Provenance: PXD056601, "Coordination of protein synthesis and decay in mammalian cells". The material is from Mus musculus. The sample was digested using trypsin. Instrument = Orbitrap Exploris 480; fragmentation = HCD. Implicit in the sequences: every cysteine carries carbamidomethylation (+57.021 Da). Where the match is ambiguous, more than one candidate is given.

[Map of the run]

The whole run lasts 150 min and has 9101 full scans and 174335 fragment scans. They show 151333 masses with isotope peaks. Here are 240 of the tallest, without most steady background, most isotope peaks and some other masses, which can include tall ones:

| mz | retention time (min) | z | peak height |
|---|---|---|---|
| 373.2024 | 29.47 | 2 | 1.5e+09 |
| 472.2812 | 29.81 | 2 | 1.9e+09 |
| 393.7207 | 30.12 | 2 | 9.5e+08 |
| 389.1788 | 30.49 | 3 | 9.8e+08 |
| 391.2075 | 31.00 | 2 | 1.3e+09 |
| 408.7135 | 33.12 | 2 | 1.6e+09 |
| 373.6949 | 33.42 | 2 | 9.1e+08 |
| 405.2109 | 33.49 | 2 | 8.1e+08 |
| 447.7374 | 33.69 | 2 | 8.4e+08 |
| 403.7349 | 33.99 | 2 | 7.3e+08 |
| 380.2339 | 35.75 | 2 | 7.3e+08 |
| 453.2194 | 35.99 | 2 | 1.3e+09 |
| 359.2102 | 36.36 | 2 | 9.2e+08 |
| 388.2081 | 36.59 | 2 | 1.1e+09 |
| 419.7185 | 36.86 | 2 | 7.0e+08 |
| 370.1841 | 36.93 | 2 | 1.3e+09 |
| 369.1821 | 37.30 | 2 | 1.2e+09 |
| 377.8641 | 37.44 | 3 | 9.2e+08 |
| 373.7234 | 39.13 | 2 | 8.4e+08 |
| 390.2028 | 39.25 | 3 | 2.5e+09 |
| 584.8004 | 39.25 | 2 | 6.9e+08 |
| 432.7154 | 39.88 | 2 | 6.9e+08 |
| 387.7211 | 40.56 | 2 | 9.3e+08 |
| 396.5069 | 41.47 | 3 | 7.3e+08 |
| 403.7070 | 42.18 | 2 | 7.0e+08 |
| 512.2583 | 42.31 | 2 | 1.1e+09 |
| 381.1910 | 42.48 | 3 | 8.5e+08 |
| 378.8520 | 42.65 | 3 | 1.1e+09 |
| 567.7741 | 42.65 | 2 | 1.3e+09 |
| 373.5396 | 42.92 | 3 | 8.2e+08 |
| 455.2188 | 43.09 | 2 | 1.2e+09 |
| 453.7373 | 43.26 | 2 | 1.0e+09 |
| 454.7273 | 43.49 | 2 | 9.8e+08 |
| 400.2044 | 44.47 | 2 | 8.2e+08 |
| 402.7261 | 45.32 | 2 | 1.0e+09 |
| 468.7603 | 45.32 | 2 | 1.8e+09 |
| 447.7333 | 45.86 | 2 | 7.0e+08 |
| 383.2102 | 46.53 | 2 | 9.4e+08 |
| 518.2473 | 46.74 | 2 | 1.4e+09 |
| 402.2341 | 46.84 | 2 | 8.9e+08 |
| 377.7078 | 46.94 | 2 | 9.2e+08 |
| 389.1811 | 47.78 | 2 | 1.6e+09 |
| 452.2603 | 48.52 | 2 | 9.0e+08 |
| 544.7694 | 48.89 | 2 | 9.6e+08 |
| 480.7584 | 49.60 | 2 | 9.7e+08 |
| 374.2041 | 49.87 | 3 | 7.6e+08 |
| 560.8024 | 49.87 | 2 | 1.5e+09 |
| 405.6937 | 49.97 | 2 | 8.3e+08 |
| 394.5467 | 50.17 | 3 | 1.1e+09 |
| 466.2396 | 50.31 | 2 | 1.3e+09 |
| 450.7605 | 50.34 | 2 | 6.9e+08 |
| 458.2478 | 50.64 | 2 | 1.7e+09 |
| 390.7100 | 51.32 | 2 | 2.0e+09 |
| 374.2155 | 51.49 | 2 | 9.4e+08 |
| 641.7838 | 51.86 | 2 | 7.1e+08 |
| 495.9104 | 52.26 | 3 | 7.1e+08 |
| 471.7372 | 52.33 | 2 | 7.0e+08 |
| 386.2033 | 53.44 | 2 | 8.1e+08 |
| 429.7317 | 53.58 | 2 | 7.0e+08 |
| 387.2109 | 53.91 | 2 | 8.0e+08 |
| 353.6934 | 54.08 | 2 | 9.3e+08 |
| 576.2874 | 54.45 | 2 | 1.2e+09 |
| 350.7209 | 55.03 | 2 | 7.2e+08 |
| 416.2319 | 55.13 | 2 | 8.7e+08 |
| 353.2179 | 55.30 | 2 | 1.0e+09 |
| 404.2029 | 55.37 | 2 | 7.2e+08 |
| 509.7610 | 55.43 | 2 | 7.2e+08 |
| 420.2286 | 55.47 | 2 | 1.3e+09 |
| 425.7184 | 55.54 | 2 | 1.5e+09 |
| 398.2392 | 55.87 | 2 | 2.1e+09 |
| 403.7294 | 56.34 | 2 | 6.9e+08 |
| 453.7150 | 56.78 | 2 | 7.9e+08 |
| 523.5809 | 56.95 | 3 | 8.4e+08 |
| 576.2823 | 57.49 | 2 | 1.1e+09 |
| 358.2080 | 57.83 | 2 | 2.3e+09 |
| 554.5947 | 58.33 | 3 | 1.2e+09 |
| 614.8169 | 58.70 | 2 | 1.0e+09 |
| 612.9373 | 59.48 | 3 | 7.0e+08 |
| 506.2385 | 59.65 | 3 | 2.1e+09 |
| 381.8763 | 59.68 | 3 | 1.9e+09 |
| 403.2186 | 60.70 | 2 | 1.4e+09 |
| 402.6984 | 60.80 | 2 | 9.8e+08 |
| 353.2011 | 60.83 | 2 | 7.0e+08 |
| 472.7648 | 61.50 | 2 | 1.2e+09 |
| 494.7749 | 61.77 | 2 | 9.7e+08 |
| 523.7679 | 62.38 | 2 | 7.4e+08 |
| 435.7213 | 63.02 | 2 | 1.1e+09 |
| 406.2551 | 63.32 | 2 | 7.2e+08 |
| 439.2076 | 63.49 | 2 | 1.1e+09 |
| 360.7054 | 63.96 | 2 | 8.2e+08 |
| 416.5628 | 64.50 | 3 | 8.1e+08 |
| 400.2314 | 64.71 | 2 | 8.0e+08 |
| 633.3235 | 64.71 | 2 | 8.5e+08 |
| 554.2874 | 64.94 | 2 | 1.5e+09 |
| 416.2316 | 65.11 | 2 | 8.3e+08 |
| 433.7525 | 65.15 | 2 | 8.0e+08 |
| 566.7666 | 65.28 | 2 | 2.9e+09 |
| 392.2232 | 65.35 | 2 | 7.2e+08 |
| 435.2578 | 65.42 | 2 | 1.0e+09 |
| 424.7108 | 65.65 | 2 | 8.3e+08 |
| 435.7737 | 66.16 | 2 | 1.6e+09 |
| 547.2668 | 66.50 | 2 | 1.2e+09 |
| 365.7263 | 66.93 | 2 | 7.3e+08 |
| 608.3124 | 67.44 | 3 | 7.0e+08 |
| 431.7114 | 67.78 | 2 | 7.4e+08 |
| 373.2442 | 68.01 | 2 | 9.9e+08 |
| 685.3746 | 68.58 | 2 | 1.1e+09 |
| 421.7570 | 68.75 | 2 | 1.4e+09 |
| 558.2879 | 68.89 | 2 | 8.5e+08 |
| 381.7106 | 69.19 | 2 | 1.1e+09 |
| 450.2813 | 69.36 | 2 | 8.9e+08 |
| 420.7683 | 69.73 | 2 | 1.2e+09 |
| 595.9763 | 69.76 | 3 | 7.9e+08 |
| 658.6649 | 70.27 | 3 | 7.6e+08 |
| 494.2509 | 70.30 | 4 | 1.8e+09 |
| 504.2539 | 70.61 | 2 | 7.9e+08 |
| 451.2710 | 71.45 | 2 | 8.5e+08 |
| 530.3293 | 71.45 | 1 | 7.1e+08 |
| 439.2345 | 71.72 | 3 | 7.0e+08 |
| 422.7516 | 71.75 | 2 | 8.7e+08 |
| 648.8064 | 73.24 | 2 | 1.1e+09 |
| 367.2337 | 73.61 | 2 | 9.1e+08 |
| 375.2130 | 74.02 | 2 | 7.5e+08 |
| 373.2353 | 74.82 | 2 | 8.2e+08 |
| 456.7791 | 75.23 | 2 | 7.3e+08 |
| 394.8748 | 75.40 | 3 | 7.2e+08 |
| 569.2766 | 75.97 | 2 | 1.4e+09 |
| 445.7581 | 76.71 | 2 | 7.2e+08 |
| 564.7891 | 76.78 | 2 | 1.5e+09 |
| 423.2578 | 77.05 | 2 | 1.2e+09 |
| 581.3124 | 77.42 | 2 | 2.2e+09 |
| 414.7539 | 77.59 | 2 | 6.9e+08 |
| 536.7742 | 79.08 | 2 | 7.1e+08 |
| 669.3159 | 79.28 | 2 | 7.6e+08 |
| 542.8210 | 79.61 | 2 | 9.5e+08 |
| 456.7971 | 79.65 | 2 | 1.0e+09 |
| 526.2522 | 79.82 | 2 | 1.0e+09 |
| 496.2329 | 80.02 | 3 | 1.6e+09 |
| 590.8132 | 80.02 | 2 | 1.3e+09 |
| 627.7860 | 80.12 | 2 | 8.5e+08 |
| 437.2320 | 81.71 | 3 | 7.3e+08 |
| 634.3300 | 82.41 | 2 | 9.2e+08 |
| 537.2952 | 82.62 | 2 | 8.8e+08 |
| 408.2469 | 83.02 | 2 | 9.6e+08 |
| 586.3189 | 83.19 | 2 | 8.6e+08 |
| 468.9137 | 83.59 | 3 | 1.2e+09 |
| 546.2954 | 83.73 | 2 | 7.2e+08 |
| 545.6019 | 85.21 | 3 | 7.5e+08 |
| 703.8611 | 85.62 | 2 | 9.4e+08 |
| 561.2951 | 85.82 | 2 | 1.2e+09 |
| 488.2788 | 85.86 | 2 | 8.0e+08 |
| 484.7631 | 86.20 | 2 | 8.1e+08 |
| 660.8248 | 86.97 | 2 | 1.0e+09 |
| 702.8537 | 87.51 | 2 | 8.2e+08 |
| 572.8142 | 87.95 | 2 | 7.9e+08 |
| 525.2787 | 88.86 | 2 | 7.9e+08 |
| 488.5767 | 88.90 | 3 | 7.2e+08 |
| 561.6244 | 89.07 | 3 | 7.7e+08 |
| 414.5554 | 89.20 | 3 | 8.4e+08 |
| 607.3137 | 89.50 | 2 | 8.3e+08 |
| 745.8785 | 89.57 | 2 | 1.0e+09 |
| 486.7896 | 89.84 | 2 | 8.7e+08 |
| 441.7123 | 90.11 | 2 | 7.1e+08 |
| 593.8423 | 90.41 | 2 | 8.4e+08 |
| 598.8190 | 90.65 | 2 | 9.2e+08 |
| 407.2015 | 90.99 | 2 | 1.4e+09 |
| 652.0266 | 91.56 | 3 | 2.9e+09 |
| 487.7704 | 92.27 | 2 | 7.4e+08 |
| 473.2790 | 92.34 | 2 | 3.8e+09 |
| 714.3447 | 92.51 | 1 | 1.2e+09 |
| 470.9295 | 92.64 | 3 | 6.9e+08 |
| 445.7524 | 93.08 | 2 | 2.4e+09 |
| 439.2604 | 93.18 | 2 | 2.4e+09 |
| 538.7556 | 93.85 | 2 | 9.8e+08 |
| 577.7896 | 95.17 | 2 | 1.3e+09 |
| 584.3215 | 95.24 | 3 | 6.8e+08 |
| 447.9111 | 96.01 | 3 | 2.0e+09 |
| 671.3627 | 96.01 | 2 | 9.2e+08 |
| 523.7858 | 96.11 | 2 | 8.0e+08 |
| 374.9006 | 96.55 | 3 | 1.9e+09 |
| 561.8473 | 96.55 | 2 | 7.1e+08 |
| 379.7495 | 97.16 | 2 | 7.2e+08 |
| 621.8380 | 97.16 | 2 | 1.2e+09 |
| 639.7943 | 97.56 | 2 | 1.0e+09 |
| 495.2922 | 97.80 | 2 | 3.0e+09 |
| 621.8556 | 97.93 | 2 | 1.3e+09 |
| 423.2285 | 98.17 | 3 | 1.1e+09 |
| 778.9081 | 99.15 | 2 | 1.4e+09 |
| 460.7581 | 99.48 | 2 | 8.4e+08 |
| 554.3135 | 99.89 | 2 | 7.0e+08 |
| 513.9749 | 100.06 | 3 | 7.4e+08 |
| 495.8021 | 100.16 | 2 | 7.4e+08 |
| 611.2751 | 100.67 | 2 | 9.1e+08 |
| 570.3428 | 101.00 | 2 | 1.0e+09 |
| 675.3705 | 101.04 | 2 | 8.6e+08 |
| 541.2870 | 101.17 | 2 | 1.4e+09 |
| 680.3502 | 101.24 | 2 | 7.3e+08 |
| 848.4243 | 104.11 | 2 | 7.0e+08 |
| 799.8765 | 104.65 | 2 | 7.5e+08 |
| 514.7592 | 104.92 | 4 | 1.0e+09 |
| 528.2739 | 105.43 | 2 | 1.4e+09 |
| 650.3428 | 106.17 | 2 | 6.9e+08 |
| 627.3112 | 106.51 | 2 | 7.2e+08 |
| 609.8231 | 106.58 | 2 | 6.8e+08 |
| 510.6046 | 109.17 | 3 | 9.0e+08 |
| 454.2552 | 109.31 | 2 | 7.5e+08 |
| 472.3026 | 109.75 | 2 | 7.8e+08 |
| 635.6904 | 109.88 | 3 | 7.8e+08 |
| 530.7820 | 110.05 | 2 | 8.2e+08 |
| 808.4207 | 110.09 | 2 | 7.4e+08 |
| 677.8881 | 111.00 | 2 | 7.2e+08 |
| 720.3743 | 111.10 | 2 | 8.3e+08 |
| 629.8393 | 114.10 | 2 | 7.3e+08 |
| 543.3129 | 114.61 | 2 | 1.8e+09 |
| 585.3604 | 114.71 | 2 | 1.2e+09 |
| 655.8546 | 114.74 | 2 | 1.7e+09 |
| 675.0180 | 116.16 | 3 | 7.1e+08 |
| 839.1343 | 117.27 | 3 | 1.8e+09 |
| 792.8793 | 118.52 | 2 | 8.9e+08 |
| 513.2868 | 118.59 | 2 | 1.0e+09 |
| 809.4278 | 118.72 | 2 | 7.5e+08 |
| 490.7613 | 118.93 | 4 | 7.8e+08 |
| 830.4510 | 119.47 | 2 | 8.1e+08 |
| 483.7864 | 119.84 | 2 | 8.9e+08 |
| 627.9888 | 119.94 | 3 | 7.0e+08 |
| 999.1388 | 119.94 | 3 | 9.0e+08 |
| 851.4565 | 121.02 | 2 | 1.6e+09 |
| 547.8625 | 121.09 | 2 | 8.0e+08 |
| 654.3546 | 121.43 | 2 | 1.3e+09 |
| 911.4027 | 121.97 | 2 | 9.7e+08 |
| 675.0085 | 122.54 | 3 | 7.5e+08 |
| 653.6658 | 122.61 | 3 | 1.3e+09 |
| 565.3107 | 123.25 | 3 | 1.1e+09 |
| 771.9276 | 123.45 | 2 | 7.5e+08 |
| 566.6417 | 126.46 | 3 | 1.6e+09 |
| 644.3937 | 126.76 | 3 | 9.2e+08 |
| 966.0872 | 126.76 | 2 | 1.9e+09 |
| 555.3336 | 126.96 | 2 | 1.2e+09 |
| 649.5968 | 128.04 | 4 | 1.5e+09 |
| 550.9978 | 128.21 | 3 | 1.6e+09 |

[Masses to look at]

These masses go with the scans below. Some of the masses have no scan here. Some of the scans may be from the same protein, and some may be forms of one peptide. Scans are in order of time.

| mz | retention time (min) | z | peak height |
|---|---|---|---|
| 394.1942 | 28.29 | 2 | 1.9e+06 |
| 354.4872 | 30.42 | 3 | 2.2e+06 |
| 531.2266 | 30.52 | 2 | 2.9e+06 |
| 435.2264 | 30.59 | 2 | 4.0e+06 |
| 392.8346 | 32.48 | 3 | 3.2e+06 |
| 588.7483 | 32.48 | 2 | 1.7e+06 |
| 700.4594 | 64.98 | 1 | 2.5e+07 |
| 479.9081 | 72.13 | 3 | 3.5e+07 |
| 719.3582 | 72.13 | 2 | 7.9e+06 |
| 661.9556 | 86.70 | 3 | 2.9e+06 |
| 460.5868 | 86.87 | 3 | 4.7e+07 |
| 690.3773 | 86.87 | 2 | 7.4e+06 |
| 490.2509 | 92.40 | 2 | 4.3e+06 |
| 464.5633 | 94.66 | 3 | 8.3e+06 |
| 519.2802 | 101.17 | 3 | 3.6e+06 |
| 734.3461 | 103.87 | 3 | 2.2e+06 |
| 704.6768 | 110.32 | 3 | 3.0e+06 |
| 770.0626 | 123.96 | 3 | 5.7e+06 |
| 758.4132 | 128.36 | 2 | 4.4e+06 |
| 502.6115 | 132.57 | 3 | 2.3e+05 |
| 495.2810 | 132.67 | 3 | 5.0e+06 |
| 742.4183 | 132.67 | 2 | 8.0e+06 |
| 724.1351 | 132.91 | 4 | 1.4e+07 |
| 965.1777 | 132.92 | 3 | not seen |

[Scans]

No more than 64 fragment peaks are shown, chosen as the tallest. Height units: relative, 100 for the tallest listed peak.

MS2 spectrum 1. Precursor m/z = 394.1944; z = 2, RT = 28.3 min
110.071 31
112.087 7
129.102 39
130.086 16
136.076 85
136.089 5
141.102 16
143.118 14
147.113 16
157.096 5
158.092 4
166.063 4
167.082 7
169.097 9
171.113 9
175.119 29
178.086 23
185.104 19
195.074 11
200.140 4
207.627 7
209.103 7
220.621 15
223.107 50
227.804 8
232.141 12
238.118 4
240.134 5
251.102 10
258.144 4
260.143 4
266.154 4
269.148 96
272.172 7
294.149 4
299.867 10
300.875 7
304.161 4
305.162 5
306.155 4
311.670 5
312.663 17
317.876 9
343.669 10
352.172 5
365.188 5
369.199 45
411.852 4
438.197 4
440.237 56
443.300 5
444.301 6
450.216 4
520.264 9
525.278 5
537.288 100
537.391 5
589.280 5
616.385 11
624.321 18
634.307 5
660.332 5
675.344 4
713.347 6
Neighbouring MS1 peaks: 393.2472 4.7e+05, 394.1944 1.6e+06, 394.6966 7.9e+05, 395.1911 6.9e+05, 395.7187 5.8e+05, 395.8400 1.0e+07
What each peak is:
mz,ion
175.119,y1 +R
232.141,y2 +G
369.199,y3 +H
440.237,y4 +A
220.621,y4++
537.288,y5 +P
269.148,y5++
624.321,y6 +S
312.663,y6++
251.102,b2 +YS
158.092,y1-NH3
352.172,y3-NH3
520.264,y5-NH3
223.107,a2
141.102,int PA-CO
169.097,int PA
209.103,int AH
306.155,int PAH
110.071,immonium H
112.087,immonium R-NH3
136.076,immonium Y
Sequence: YSPAHGR (99%)
Protein: Ankyrin repeat and LEM domain-containing protein 2 (Ankle2, Q6P1H6)

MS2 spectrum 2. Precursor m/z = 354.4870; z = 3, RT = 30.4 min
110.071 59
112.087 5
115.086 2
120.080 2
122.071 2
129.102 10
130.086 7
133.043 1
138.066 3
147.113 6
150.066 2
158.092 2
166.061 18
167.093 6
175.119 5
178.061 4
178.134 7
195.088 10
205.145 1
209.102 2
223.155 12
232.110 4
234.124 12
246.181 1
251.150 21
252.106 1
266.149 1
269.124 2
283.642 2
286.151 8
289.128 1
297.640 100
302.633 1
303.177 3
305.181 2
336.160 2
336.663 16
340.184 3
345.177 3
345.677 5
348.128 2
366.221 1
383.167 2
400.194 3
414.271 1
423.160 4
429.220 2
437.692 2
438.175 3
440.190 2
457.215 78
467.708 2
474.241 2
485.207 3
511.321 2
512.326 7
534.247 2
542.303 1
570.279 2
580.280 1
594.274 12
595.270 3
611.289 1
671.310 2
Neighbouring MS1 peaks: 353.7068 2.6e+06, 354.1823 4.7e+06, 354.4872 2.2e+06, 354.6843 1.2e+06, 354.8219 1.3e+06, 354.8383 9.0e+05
What each peak is:
mz,ion
147.113,y1 +K
305.181,y3 +GT
534.247,y5 +ND
671.310,y6 +H
336.160,y6++
129.102,y1-H2O
130.086,y1-NH3
110.071,immonium H
133.043,immonium C(cam)
Sequence: MCVHNDGTK (90%)
Protein: Volume-regulated anion channel subunit LRRC8C (Lrrc8c, Q8R502)

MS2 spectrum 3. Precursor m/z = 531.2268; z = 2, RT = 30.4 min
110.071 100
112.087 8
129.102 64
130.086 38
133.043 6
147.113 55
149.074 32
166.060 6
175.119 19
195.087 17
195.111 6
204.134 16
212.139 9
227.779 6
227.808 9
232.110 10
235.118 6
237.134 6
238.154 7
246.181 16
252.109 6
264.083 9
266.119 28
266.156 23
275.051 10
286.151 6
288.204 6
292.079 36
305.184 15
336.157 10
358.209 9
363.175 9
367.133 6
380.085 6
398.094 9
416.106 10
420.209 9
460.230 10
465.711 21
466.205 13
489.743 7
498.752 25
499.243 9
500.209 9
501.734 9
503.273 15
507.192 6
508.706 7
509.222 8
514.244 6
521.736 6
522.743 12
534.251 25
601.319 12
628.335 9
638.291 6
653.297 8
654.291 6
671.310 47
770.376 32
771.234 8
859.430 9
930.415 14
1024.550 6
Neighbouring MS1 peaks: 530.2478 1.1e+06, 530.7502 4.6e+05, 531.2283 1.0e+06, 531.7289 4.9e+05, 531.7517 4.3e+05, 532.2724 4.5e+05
The same neutral mass as scan 2, at another charge and at about the same time. Shared peaks include scan 2's y1, y3, y5, y6 and y6++.
What each peak is:
mz,ion
147.113,y1 +K
305.184,y3 +GT
420.209,y4 +D
534.251,y5 +N
671.310,y6 +H
336.157,y6++
770.376,y7 +V
930.415,y8 +C
465.711,y8++
292.079,b2 +MC
129.102,y1-H2O
130.086,y1-NH3
653.297,y6-H2O
654.291,y6-NH3
264.083,a2
237.134,int VH
252.109,int HN
367.133,int HND
466.205,int VHND
110.071,immonium H
133.043,immonium C(cam)
Sequence: MCVHNDGTK (99%)
Protein: Volume-regulated anion channel subunit LRRC8C (Lrrc8c, Q8R502)

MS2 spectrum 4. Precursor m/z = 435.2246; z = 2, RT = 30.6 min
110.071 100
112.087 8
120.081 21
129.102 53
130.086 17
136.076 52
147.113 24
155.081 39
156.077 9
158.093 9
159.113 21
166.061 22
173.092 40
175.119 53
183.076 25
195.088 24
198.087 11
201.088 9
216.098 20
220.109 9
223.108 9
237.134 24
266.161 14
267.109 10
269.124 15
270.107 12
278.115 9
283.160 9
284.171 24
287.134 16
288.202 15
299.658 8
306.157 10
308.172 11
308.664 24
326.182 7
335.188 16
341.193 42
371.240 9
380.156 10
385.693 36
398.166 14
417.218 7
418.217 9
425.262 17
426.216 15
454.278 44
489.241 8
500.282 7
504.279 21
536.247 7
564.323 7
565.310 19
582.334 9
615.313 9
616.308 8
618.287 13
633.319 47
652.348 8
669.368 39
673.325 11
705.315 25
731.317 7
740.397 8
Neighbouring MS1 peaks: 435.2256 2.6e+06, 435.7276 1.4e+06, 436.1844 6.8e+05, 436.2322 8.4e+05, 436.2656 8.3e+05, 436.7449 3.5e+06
What each peak is:
mz,ion
147.113,y1 +K
284.171,y2 +H
341.193,y3 +G
454.278,y4 +L
582.334,y5 +Q
669.368,y6 +S
335.188,y6++
201.088,b2 +EA
129.102,y1-H2O
130.086,y1-NH3
266.161,y2-H2O
565.310,y5-NH3
283.160,y5-NH3++
652.348,y6-NH3
326.182,y6-H2O++
183.076,b2-H2O
270.107,b3-H2O
398.166,b4-H2O
173.092,a2
269.124,int ASQ-H2O
287.134,int ASQ
308.172,int LGH
110.071,immonium H
Sequence: EASQLGHK (99%)
Protein: Talin-1 (Tln1, P26039)

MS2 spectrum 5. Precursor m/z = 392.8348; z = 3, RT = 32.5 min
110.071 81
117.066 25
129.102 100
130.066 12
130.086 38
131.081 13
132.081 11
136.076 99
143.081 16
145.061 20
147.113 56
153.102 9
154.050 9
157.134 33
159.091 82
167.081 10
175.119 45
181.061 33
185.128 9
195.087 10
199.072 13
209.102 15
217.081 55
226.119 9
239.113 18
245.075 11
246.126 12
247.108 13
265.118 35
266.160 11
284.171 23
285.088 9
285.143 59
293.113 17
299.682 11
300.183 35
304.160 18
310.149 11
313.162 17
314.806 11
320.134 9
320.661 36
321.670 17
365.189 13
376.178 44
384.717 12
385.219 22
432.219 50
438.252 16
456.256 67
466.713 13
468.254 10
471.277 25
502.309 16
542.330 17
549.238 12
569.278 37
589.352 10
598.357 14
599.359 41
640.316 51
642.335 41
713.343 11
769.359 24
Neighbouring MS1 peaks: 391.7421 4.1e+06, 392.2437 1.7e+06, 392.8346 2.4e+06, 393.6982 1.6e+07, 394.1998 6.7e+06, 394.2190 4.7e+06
What each peak is:
mz,ion
175.119,y1 +R
304.160,y2 +E
432.219,y3 +Q
569.278,y4 +H
285.143,y4++
640.316,y5 +A
320.661,y5++
769.359,y6 +E
466.713,y7++ +Y
245.075,b2 +DE
376.178,y6-H2O++
217.081,a2
110.071,immonium H
136.076,immonium Y
Sequence: DEYEAHQER (99%)
Protein: E3 ubiquitin-protein ligase RING2 (Rnf2, Q9CQJ4)

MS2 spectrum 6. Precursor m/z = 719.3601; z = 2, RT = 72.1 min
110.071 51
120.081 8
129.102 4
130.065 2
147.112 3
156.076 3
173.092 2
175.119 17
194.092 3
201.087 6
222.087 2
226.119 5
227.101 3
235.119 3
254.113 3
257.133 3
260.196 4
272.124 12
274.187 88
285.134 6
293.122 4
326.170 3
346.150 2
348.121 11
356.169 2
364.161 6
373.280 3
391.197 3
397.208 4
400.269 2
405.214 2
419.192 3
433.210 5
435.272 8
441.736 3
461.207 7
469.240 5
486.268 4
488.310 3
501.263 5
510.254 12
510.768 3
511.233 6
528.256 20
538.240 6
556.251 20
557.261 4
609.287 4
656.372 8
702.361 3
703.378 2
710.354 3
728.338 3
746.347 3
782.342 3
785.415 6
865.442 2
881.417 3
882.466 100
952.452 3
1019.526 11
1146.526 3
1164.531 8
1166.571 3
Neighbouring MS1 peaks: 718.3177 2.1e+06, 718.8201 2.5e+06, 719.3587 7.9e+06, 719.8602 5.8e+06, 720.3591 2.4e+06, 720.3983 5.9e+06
What each peak is:
mz,ion
175.119,y1 +R
274.187,y2 +V
486.268,y4 +PD
656.372,y6 +VA
785.415,y7 +E
882.466,y8 +P
441.736,y8++
1019.526,y9 +H
201.087,b2 +EA
272.124,b3 +A
419.192,b4 +F
556.251,b5 +H
782.342,b7 +PE
881.417,b8 +V
952.452,b9 +A
1164.531,b11 +PD
469.240,y4-NH3
865.442,y8-NH3
501.263,y9-H2O++
254.113,b3-H2O
538.240,b5-H2O
1146.526,b11-H2O
173.092,a2
391.197,a4
528.256,a5
710.354,precursor-H2O++
227.101,int PE
235.119,int HP
285.134,int FH
326.170,int PEV
346.150,int HPE-H2O
356.169,int AFH
364.161,int HPE
397.208,int PEVA
511.233,int FHPE
609.287,int PEVAPD
110.071,immonium H
120.081,immonium F
Sequence: EAAFHPEVAPDVR (99%)
Protein: Talin-1 (Tln1, P26039)

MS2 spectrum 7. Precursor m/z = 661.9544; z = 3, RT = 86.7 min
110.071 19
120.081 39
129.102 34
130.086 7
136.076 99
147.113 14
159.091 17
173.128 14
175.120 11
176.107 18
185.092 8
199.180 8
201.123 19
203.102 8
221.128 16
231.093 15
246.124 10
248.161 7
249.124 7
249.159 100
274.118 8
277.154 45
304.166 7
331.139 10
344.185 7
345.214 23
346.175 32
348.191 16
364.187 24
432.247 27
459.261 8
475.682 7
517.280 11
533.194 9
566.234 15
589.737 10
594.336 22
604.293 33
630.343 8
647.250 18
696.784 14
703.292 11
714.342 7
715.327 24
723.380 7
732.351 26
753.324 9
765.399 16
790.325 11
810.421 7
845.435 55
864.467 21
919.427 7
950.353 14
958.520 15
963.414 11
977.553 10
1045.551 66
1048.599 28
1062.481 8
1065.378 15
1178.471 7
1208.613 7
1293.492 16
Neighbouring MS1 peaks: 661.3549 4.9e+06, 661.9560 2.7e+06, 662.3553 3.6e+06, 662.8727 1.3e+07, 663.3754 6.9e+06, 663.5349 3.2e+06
What each peak is:
mz,ion
175.120,y1 +R
566.234,y5
703.292,y6 +H
790.325,y7 +S
950.353,y8 +C
475.682,y8++
1065.378,y9 +D
533.194,y9++
1178.471,y10 +L
589.737,y10++
1293.492,y11 +D
647.250,y11++
696.784,y12++ +V
249.124,b2 +FT
753.324,b13++
221.128,a2
110.071,immonium H
120.081,immonium F
Sequence: FTTELVDLDCSHSCSGR (99%)
Protein: Ankyrin repeat and LEM domain-containing protein 2 (Ankle2, Q6P1H6)

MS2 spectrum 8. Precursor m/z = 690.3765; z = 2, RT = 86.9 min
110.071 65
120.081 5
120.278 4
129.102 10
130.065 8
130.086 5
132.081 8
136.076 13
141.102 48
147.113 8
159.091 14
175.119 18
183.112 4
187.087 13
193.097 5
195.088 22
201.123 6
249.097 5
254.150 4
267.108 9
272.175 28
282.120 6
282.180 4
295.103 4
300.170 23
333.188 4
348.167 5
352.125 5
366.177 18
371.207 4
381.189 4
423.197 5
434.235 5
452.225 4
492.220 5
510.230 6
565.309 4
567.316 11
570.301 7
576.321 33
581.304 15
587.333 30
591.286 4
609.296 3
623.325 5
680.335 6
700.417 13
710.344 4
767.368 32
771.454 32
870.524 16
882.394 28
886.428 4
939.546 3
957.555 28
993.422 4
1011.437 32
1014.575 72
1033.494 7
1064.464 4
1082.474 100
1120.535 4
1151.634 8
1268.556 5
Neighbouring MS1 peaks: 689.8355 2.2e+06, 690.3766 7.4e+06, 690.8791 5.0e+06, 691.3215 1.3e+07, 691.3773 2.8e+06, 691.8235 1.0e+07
What each peak is:
mz,ion
175.119,y1 +R
587.333,y5
700.417,y6 +L
771.454,y7 +A
870.524,y8 +V
957.555,y9 +S
1014.575,y10 +G
1151.634,y11 +H
576.321,y11++
366.177,b3 +VEH
423.197,b4 +G
510.230,b5 +S
609.296,b6 +V
680.335,b7 +A
570.301,y5-NH3
939.546,y9-H2O
567.316,y11-H2O++
348.167,b3-H2O
492.220,b5-H2O
591.286,b6-H2O
201.123,a2
195.088,int HG
249.097,int EH-H2O
267.108,int EH
282.120,int HGS
282.180,int ALP
381.189,int HGSV
110.071,immonium H
Sequence: VEHGSVALPAIMR (99%)
Protein: Talin-1 (Tln1, P26039)
Likely also present: LWAEDGEFTSAR (2+), giving b2 300.170, y3 333.188, b3 371.207, y4 434.235, y5 581.304, y6 710.344, y7 767.368, y8 882.394, y9 1011.437, y10 1082.474, y11 1268.556

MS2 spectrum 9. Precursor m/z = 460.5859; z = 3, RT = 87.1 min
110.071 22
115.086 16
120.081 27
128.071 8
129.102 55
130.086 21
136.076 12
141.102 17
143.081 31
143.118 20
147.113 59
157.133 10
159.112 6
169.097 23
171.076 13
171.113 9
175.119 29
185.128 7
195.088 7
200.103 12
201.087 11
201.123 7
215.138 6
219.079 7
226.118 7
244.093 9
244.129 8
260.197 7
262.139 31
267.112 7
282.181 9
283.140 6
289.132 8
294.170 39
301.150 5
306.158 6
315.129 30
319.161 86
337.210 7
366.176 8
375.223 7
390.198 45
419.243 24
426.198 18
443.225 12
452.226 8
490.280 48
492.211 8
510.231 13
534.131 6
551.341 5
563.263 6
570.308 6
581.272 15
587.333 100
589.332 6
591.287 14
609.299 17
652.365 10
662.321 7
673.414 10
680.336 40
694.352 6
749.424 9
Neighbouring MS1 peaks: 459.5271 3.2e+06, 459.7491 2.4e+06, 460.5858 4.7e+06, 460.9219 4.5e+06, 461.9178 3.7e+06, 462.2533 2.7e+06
Same neutral mass as scan 8, in a different charge state and at about the same time. The peaks in common include scan 8's b3, b5, b6, b7, y1 and y5.
What each peak is:
mz,ion
175.119,y1 +R
306.158,y2 +M
419.243,y3 +I
490.280,y4 +A
587.333,y5 +P
294.170,y5++
366.176,b3 +VEH
510.231,b5 +GS
609.299,b6 +V
680.336,b7 +A
289.132,y2-NH3
570.308,y5-NH3
591.287,b6-H2O
662.321,b7-H2O
201.123,a2
226.118,int GSV-H2O
244.129,int GSV
282.181,int ALP
110.071,immonium H
Sequence: VEHGSVALPAIMR (99%)
Protein: Talin-1 (Tln1, P26039)

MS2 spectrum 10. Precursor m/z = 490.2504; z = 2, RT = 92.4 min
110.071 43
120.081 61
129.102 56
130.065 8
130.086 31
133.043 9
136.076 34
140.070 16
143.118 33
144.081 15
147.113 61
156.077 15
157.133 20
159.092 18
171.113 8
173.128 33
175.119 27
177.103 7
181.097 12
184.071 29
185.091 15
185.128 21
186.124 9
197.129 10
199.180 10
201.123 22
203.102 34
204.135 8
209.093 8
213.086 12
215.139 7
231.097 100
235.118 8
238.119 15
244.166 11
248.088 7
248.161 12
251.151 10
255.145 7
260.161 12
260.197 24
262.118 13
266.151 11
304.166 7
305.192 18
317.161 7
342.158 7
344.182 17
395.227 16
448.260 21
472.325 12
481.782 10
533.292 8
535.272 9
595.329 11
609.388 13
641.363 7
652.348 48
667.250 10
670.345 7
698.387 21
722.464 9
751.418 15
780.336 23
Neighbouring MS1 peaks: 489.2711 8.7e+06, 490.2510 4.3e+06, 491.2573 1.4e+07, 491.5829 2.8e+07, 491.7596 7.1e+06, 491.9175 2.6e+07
What each peak is: none
Sequence: none found

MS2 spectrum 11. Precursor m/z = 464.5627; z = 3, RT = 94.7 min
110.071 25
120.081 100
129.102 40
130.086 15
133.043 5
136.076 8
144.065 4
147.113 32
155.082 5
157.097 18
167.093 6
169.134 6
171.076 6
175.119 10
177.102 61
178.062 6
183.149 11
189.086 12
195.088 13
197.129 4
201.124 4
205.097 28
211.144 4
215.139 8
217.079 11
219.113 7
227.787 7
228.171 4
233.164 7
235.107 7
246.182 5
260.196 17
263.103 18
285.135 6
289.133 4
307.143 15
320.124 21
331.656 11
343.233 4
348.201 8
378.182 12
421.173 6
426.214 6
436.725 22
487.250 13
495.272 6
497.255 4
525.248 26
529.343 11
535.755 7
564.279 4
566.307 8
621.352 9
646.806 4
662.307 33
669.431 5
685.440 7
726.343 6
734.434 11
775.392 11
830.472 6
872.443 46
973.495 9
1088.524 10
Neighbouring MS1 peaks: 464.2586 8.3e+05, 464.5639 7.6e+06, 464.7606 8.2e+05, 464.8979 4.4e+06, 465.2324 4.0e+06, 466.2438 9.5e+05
What each peak is:
mz,ion
147.113,y1 +K
307.143,y2 +C
378.182,y3 +A
525.248,y4 +F
662.307,y5 +H
331.656,y5++
775.392,y6 +L
872.443,y7 +P
436.725,y7++
973.495,y8 +T
487.250,y8++
1088.524,y9 +D
646.806,y11++ +GF
157.097,b2 +VG
130.086,y1-NH3
289.133,y2-H2O
535.755,y9-H2O++
129.102,a2
177.102,int GF-CO
183.149,int PL-CO
205.097,int GF
211.144,int PL
219.113,int FA
235.107,int FD-CO
263.103,int FD
285.135,int HF
320.124,int GFD
348.201,int PLH
421.173,int GFDT
495.272,int PLHF
566.307,int PLHFA
726.343,int PLHFAC
110.071,immonium H
120.081,immonium F
133.043,immonium C(cam)
Sequence: VGFDTPLHFACK (99%)
Protein: Ankyrin repeat and LEM domain-containing protein 2 (Ankle2, Q6P1H6)

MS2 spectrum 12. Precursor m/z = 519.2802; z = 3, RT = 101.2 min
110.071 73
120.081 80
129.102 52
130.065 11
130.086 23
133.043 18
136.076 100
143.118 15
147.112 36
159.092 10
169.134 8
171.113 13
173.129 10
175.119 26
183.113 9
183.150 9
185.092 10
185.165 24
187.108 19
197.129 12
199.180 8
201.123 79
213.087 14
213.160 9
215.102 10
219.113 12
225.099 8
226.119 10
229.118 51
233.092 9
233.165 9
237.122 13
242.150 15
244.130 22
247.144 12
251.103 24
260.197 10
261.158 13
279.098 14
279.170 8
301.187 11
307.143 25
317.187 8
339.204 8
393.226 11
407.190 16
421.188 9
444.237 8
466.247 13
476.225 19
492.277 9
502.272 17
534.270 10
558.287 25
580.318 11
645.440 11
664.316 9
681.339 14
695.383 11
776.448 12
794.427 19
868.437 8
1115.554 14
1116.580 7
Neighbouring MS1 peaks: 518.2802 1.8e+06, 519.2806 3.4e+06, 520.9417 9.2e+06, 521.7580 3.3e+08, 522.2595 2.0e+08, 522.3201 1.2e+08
What each peak is:
mz,ion
147.112,y1 +K
261.158,y2 +N
421.188,y3 +C
534.270,y4 +L
681.339,y5 +F
794.427,y6 +L
466.247,y7++ +H
1115.554,y9 +PS
558.287,y9++
229.118,b2 +VE
129.102,y1-H2O
130.086,y1-NH3
244.130,y2-NH3
664.316,y5-NH3
201.123,a2
185.092,int PS
185.165,int VL-CO
213.160,int VL
225.099,int SH
695.383,int PSHLFL
110.071,immonium H
120.081,immonium F
133.043,immonium C(cam)
Sequence: VEVLPSHLFLCNK (99%)
Protein: Volume-regulated anion channel subunit LRRC8C (Lrrc8c, Q8R502)

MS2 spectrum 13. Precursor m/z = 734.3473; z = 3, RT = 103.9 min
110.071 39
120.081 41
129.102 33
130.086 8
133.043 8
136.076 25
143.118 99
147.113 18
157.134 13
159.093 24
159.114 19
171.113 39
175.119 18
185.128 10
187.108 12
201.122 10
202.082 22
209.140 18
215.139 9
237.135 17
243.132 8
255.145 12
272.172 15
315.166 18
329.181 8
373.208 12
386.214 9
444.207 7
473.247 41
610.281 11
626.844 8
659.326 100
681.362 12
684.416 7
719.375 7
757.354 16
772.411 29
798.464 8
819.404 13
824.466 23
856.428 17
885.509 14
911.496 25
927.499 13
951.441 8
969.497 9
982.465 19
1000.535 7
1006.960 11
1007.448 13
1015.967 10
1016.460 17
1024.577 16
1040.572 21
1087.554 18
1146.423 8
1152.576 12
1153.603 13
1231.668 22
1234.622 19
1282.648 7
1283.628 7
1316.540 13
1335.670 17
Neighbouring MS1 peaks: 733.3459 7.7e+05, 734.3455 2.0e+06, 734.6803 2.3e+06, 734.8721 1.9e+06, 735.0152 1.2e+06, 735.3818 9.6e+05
What each peak is:
mz,ion
175.119,y1 +R
272.172,y2 +P
386.214,y3 +N
473.247,y4 +S
659.326,y5 +W
772.411,y6 +I
1087.554,y9 +SDL
1234.622,y10 +F
1335.670,y11 +T
951.441,y16++
1015.967,y17++ +E
171.113,b2 +AV
1316.540,b12
255.145,y2-NH3
1006.960,y17-H2O++
1007.448,y17-NH3++
143.118,a2
202.082,int SN
110.071,immonium H
120.081,immonium F
159.093,immonium W
1016.460,y17++ isotope
Sequence: AVENGEEHTFSDLIWSNPR (99%)
Protein: Ankyrin repeat and LEM domain-containing protein 2 (Ankle2, Q6P1H6)

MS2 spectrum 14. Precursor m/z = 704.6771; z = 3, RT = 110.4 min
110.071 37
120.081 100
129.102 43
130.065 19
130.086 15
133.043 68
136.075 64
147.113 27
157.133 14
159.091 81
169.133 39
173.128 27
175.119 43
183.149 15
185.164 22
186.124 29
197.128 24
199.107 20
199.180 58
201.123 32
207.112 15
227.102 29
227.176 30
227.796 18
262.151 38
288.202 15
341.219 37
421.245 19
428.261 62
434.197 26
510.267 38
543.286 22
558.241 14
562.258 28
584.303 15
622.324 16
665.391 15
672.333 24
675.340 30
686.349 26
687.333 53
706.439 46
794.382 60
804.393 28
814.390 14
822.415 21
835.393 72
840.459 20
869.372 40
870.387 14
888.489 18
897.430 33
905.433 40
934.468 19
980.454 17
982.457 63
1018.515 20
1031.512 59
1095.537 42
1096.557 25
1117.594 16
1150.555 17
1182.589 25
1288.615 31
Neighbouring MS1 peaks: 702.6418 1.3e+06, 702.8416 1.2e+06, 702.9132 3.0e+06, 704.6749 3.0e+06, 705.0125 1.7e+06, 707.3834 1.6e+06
What each peak is:
mz,ion
175.119,y1 +R
186.124,y3++ +PV
428.261,y4 +G
543.286,y5 +D
672.333,y6 +E
835.393,y7 +Y
934.468,y8 +V
1031.512,y9 +P
227.102,b2 +EP
421.245,b4-H2O
584.303,b5-H2O
804.393,b7-H2O
199.107,a2
133.043,immonium C(cam)
136.075,immonium Y
Sequence: EPLVYYGVCPVYEDGPVR (99%)
Protein: Ankyrin repeat and LEM domain-containing protein 2 (Ankle2, Q6P1H6)

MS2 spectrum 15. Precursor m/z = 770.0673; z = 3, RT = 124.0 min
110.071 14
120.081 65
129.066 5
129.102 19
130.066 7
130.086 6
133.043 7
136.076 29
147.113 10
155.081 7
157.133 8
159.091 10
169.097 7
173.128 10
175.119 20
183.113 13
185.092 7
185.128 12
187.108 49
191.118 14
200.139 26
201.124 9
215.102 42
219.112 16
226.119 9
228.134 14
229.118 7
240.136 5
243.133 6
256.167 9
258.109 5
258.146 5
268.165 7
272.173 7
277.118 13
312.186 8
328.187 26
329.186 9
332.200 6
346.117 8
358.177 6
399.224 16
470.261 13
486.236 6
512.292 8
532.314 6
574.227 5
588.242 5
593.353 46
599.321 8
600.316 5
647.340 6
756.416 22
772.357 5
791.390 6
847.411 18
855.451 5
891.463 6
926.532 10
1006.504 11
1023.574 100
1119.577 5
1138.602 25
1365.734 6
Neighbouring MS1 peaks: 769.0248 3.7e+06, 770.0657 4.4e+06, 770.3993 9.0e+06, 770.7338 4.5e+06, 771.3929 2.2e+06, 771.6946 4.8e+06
What each peak is:
mz,ion
175.119,y1 +R
593.353,y5
756.416,y6 +Y
1023.574,y9 +PGL
512.292,y9++
1138.602,y10 +D
1365.734,y12 +NI
215.102,b2 +DV
328.187,b3 +L
399.224,b4 +A
470.261,b5 +A
187.108,a2
155.081,int PG
157.133,int LA-CO
169.097,int PA
185.128,int LA
200.139,int NI-CO
201.124,int ID-CO
228.134,int NI
229.118,int ID
243.133,int LE
256.167,int LAA
268.165,int PGL
346.117,int CAN
599.321,int PGLYPA
110.071,immonium H
133.043,immonium C(cam)
136.076,immonium Y
Sequence: DVLAALECANIDPGLYPAIHR (90%)
Protein: Ankyrin repeat and LEM domain-containing protein 2 (Ankle2, Q6P1H6)

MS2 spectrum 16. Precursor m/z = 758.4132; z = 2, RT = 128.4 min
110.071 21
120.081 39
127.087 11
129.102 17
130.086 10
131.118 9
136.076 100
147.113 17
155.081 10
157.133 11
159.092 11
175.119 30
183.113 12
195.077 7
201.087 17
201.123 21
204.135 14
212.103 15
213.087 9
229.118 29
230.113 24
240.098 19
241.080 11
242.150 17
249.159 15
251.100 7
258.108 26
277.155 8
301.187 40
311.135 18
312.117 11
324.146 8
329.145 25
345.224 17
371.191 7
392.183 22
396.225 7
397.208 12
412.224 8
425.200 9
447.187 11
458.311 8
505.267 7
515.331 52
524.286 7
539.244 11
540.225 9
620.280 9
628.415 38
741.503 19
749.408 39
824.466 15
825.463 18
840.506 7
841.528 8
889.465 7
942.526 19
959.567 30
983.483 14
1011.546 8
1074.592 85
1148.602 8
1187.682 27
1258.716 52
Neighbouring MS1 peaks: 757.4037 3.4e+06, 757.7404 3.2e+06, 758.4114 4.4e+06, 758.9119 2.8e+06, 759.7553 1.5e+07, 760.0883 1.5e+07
What each peak is:
mz,ion
175.119,y1 +R
345.224,y3 +AV
458.311,y4 +L
515.331,y5 +G
628.415,y6 +L
741.503,y7 +L
959.567,y8 +W[+31.9898]
1074.592,y9 +D
1187.682,y10 +I
1258.716,y11 +A
258.108,b2 +QE
329.145,b3 +A
240.098,b2-H2O
241.080,b2-NH3
311.135,b3-H2O
312.117,b3-NH3
425.200,b4-NH3
539.244,b5-H2O
540.225,b5-NH3
983.483,b8-H2O
230.113,a2
749.408,precursor-H2O++
201.087,int EA
201.123,int ID-CO
229.118,int ID
242.150,int GLA
447.187,int IDW[+31.9898]
159.092,immonium W
Sequence: QEAIDW[+31.9898]LLGLAVR (90%)
Protein: RNA transcription, translation and transport factor protein (RTRAF, Q9CQE8)

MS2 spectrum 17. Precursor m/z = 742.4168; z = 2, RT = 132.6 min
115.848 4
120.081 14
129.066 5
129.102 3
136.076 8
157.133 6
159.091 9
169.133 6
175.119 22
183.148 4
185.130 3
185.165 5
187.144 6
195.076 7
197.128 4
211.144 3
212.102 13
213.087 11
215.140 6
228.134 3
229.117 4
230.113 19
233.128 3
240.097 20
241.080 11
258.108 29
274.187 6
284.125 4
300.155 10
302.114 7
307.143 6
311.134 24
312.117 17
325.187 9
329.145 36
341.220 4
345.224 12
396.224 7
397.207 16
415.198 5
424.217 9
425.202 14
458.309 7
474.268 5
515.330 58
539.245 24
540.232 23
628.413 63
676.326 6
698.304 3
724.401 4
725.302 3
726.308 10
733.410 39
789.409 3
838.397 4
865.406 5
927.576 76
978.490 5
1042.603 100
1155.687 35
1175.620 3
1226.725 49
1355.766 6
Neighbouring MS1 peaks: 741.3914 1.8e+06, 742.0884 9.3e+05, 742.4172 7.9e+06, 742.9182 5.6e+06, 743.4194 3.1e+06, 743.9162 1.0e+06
Compared with scan 16, the neutral mass is about 31.99 Da lighter. The peaks in common include that scan's b2, b3, y1, y3, y4, y5 and y6. Shifted by that mass: scan 16's y8 to 927.576, y9 to 1042.603, y10 to 1155.687, y11 to 1226.725.
What each peak is:
mz,ion
175.119,y1 +R
274.187,y2 +V
345.224,y3 +A
458.309,y4 +L
515.330,y5 +G
628.413,y6 +L
927.576,y8 +WL
1042.603,y9 +D
1155.687,y10 +I
1226.725,y11 +A
1355.766,y12 +E
258.108,b2 +QE
329.145,b3 +A
240.097,b2-H2O
241.080,b2-NH3
311.134,b3-H2O
312.117,b3-NH3
424.217,b4-H2O
425.202,b4-NH3
539.245,b5-H2O
540.232,b5-NH3
726.308,b6-NH3
230.113,a2
733.410,precursor-H2O++
157.133,int AI-CO
185.130,int AI
229.117,int ID
300.155,int AID
302.114,int DW
341.220,int GLAV
415.198,int IDW
159.091,immonium W
Sequence: QEAIDWLLGLAVR (99%)
Protein: RNA transcription, translation and transport factor protein (RTRAF, Q9CQE8)

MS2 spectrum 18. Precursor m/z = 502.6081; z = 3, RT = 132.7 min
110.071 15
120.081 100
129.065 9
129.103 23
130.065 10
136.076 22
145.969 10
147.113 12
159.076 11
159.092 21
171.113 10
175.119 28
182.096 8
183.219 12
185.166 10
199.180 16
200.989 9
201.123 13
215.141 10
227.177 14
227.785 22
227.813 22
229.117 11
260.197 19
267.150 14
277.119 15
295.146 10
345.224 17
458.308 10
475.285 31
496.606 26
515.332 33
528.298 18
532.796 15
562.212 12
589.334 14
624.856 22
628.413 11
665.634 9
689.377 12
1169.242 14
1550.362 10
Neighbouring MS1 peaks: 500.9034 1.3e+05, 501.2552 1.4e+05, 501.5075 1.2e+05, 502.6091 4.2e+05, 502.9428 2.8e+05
Compared with scan 17, this peptide measures about 21.98 Da heavier. Shared peaks include that scan's y1, y3, y4, y5 and y6.
What each peak is:
mz,ion
175.119,y1 +R
345.224,y3 +AV
458.308,y4 +L
515.332,y5 +G
628.413,y6 +L
532.796,y9++ +D[+21.9819]WL
589.334,y10++ +I
624.856,y11++ +A
689.377,y12++ +E
562.212,b5-NH3
496.606,precursor-H2O+++
159.092,immonium W
Sequence: QEAIDWLLGLAVR plus a sodium ion in place of a proton (+21.982 Da), site not determined (90%)
Protein: RNA transcription, translation and transport factor protein (RTRAF, Q9CQE8)

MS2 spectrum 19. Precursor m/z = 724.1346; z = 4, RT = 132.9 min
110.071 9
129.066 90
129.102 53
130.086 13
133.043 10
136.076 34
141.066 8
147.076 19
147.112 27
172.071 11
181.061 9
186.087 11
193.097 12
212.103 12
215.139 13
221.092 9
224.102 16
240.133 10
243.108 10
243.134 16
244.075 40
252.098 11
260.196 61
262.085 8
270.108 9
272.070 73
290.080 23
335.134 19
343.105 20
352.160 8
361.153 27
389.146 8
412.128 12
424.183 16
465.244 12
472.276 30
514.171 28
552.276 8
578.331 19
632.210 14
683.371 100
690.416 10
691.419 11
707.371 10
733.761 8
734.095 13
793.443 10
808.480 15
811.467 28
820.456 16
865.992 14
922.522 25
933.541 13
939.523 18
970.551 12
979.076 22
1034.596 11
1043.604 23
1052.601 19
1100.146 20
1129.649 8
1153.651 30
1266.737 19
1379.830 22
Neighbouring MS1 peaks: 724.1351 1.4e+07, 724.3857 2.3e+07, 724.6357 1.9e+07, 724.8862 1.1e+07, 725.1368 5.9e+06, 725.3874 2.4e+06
What each peak is:
mz,ion
147.112,y1 +K
260.196,y2 +L
472.276,y4 +PD
683.371,y6 +PN
811.467,y7 +K
939.523,y8 +Q
1052.601,y9 +L
1153.651,y10 +T
1266.737,y11 +L
1379.830,y12 +L
690.416,y12++
808.480,y14++ +HV
865.992,y15++ +D
979.076,y17++ +LL
1043.604,y18++ +E
1100.146,y19++ +L
733.761,y19+++
290.080,b2 +EC
129.102,y1-H2O
130.086,y1-NH3
1034.596,y9-H2O
272.070,b2-H2O
343.105,b3-H2O
514.171,b5-H2O
262.085,a2
172.071,int NG
186.087,int AN
193.097,int GY-CO
212.103,int PN
215.139,int LT
221.092,int GY
243.108,int ANG
243.134,int LE
335.134,int NGY
352.160,int DHV
424.183,int PNPD
465.244,int LDHV
110.071,immonium H
133.043,immonium C(cam)
136.076,immonium Y
734.095,y19+++ isotope
Sequence: ECANGYLELLDHVLLTLQKPNPDLK (99%)
Protein: Talin-1 (Tln1, P26039)

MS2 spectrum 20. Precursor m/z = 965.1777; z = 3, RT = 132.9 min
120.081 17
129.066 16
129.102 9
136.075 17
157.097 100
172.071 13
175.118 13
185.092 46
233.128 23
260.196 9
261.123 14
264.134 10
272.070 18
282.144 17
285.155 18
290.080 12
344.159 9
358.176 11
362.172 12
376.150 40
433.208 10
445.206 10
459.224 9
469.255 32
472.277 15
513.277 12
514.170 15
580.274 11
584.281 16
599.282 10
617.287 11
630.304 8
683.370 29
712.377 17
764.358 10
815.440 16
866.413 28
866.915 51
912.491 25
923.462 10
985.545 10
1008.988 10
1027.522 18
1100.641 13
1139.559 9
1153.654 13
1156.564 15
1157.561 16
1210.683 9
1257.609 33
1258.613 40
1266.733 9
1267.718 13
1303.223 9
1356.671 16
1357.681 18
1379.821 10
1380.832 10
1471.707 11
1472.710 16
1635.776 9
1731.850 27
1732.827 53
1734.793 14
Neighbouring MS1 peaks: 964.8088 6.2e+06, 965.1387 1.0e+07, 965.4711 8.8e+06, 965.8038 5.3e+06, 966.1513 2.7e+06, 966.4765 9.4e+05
The same neutral mass as scan 19, in a different charge state and at about the same time. Shared peaks include scan 19's b2, y2, y4, y6, y10, y11 and y12.
What each peak is:
mz,ion
260.196,y2 +LK
472.277,y4 +PD
683.370,y6 +PN
1153.654,y10
1266.733,y11 +L
1379.821,y12 +L
290.080,b2 +EC
129.102,y1-H2O
272.070,b2-H2O
514.170,b5-H2O
136.075,immonium Y
1380.832,y12 isotope
Sequence: ECANGYLELLDHVLLTLQKPNPDLK (90%)
Protein: Talin-1 (Tln1, P26039)
Likely also present: SPPYTAFLGNLPYDVTEDSIKDFFR (3+), giving y1 175.118, b2 185.092, b3 282.144, b4 445.206, y3 469.255, y4 584.281, b6 617.287, y5 712.377, b7 764.358, y7 912.491, y8 1027.522, y9 1156.564, y10 1257.609, y11 1356.671, y12 1471.707

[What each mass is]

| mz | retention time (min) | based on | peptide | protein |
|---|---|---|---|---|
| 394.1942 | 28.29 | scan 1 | YSPAHGR | Ankle2 |
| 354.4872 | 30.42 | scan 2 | MCVHNDGTK | Lrrc8c |
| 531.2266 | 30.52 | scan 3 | MCVHNDGTK | Lrrc8c |
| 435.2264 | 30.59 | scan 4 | EASQLGHK | Tln1 |
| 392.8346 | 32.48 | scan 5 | DEYEAHQER | Rnf2 |
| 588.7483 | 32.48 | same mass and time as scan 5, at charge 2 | DEYEAHQER | Rnf2 |
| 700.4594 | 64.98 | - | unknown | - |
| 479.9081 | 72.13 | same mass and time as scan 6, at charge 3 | EAAFHPEVAPDVR | Tln1 |
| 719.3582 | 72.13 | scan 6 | EAAFHPEVAPDVR | Tln1 |
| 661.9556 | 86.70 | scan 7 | FTTELVDLDCSHSCSGR | Ankle2 |
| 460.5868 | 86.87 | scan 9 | VEHGSVALPAIMR | Tln1 |
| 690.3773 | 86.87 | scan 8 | VEHGSVALPAIMR | Tln1 |
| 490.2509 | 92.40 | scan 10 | unknown | - |
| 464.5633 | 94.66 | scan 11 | VGFDTPLHFACK | Ankle2 |
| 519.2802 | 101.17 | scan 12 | VEVLPSHLFLCNK | Lrrc8c |
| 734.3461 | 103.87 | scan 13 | AVENGEEHTFSDLIWSNPR | Ankle2 |
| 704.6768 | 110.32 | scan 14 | EPLVYYGVCPVYEDGPVR | Ankle2 |
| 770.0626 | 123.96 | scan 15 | DVLAALECANIDPGLYPAIHR | Ankle2 |
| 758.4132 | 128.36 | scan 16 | QEAIDW[+31.9898]LLGLAVR | RTRAF |
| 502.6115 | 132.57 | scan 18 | QEAIDWLLGLAVR and a sodium ion in place of a proton (+21.982 Da), position not fixed by the fragments | RTRAF |
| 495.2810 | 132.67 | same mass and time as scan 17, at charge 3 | QEAIDWLLGLAVR | RTRAF |
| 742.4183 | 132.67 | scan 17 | QEAIDWLLGLAVR | RTRAF |
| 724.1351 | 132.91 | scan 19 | ECANGYLELLDHVLLTLQKPNPDLK | Tln1 |
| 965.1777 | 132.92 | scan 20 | ECANGYLELLDHVLLTLQKPNPDLK | Tln1 |

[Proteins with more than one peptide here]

- Scans 1, 7, 11, 13, 14 and 15: 6 peptides of Ankyrin repeat and LEM domain-containing protein 2 (Ankle2, Q6P1H6). These scans cover residues 202-219, 324-342, 418-429, 857-877, 902-918 and 944-950 of its 964 residues.
- Scans 2, 3 and 12: 2 peptides of Volume-regulated anion channel subunit LRRC8C (Lrrc8c, Q8R502). These scans cover residues 570-578 and 672-684 of its 803 residues.
- Scans 4, 6, 8, 9, 19 and 20: 4 peptides of Talin-1 (Tln1, P26039). These scans cover residues 442-454, 1723-1730, 2221-2233 and 2242-2266 of its 2541 residues.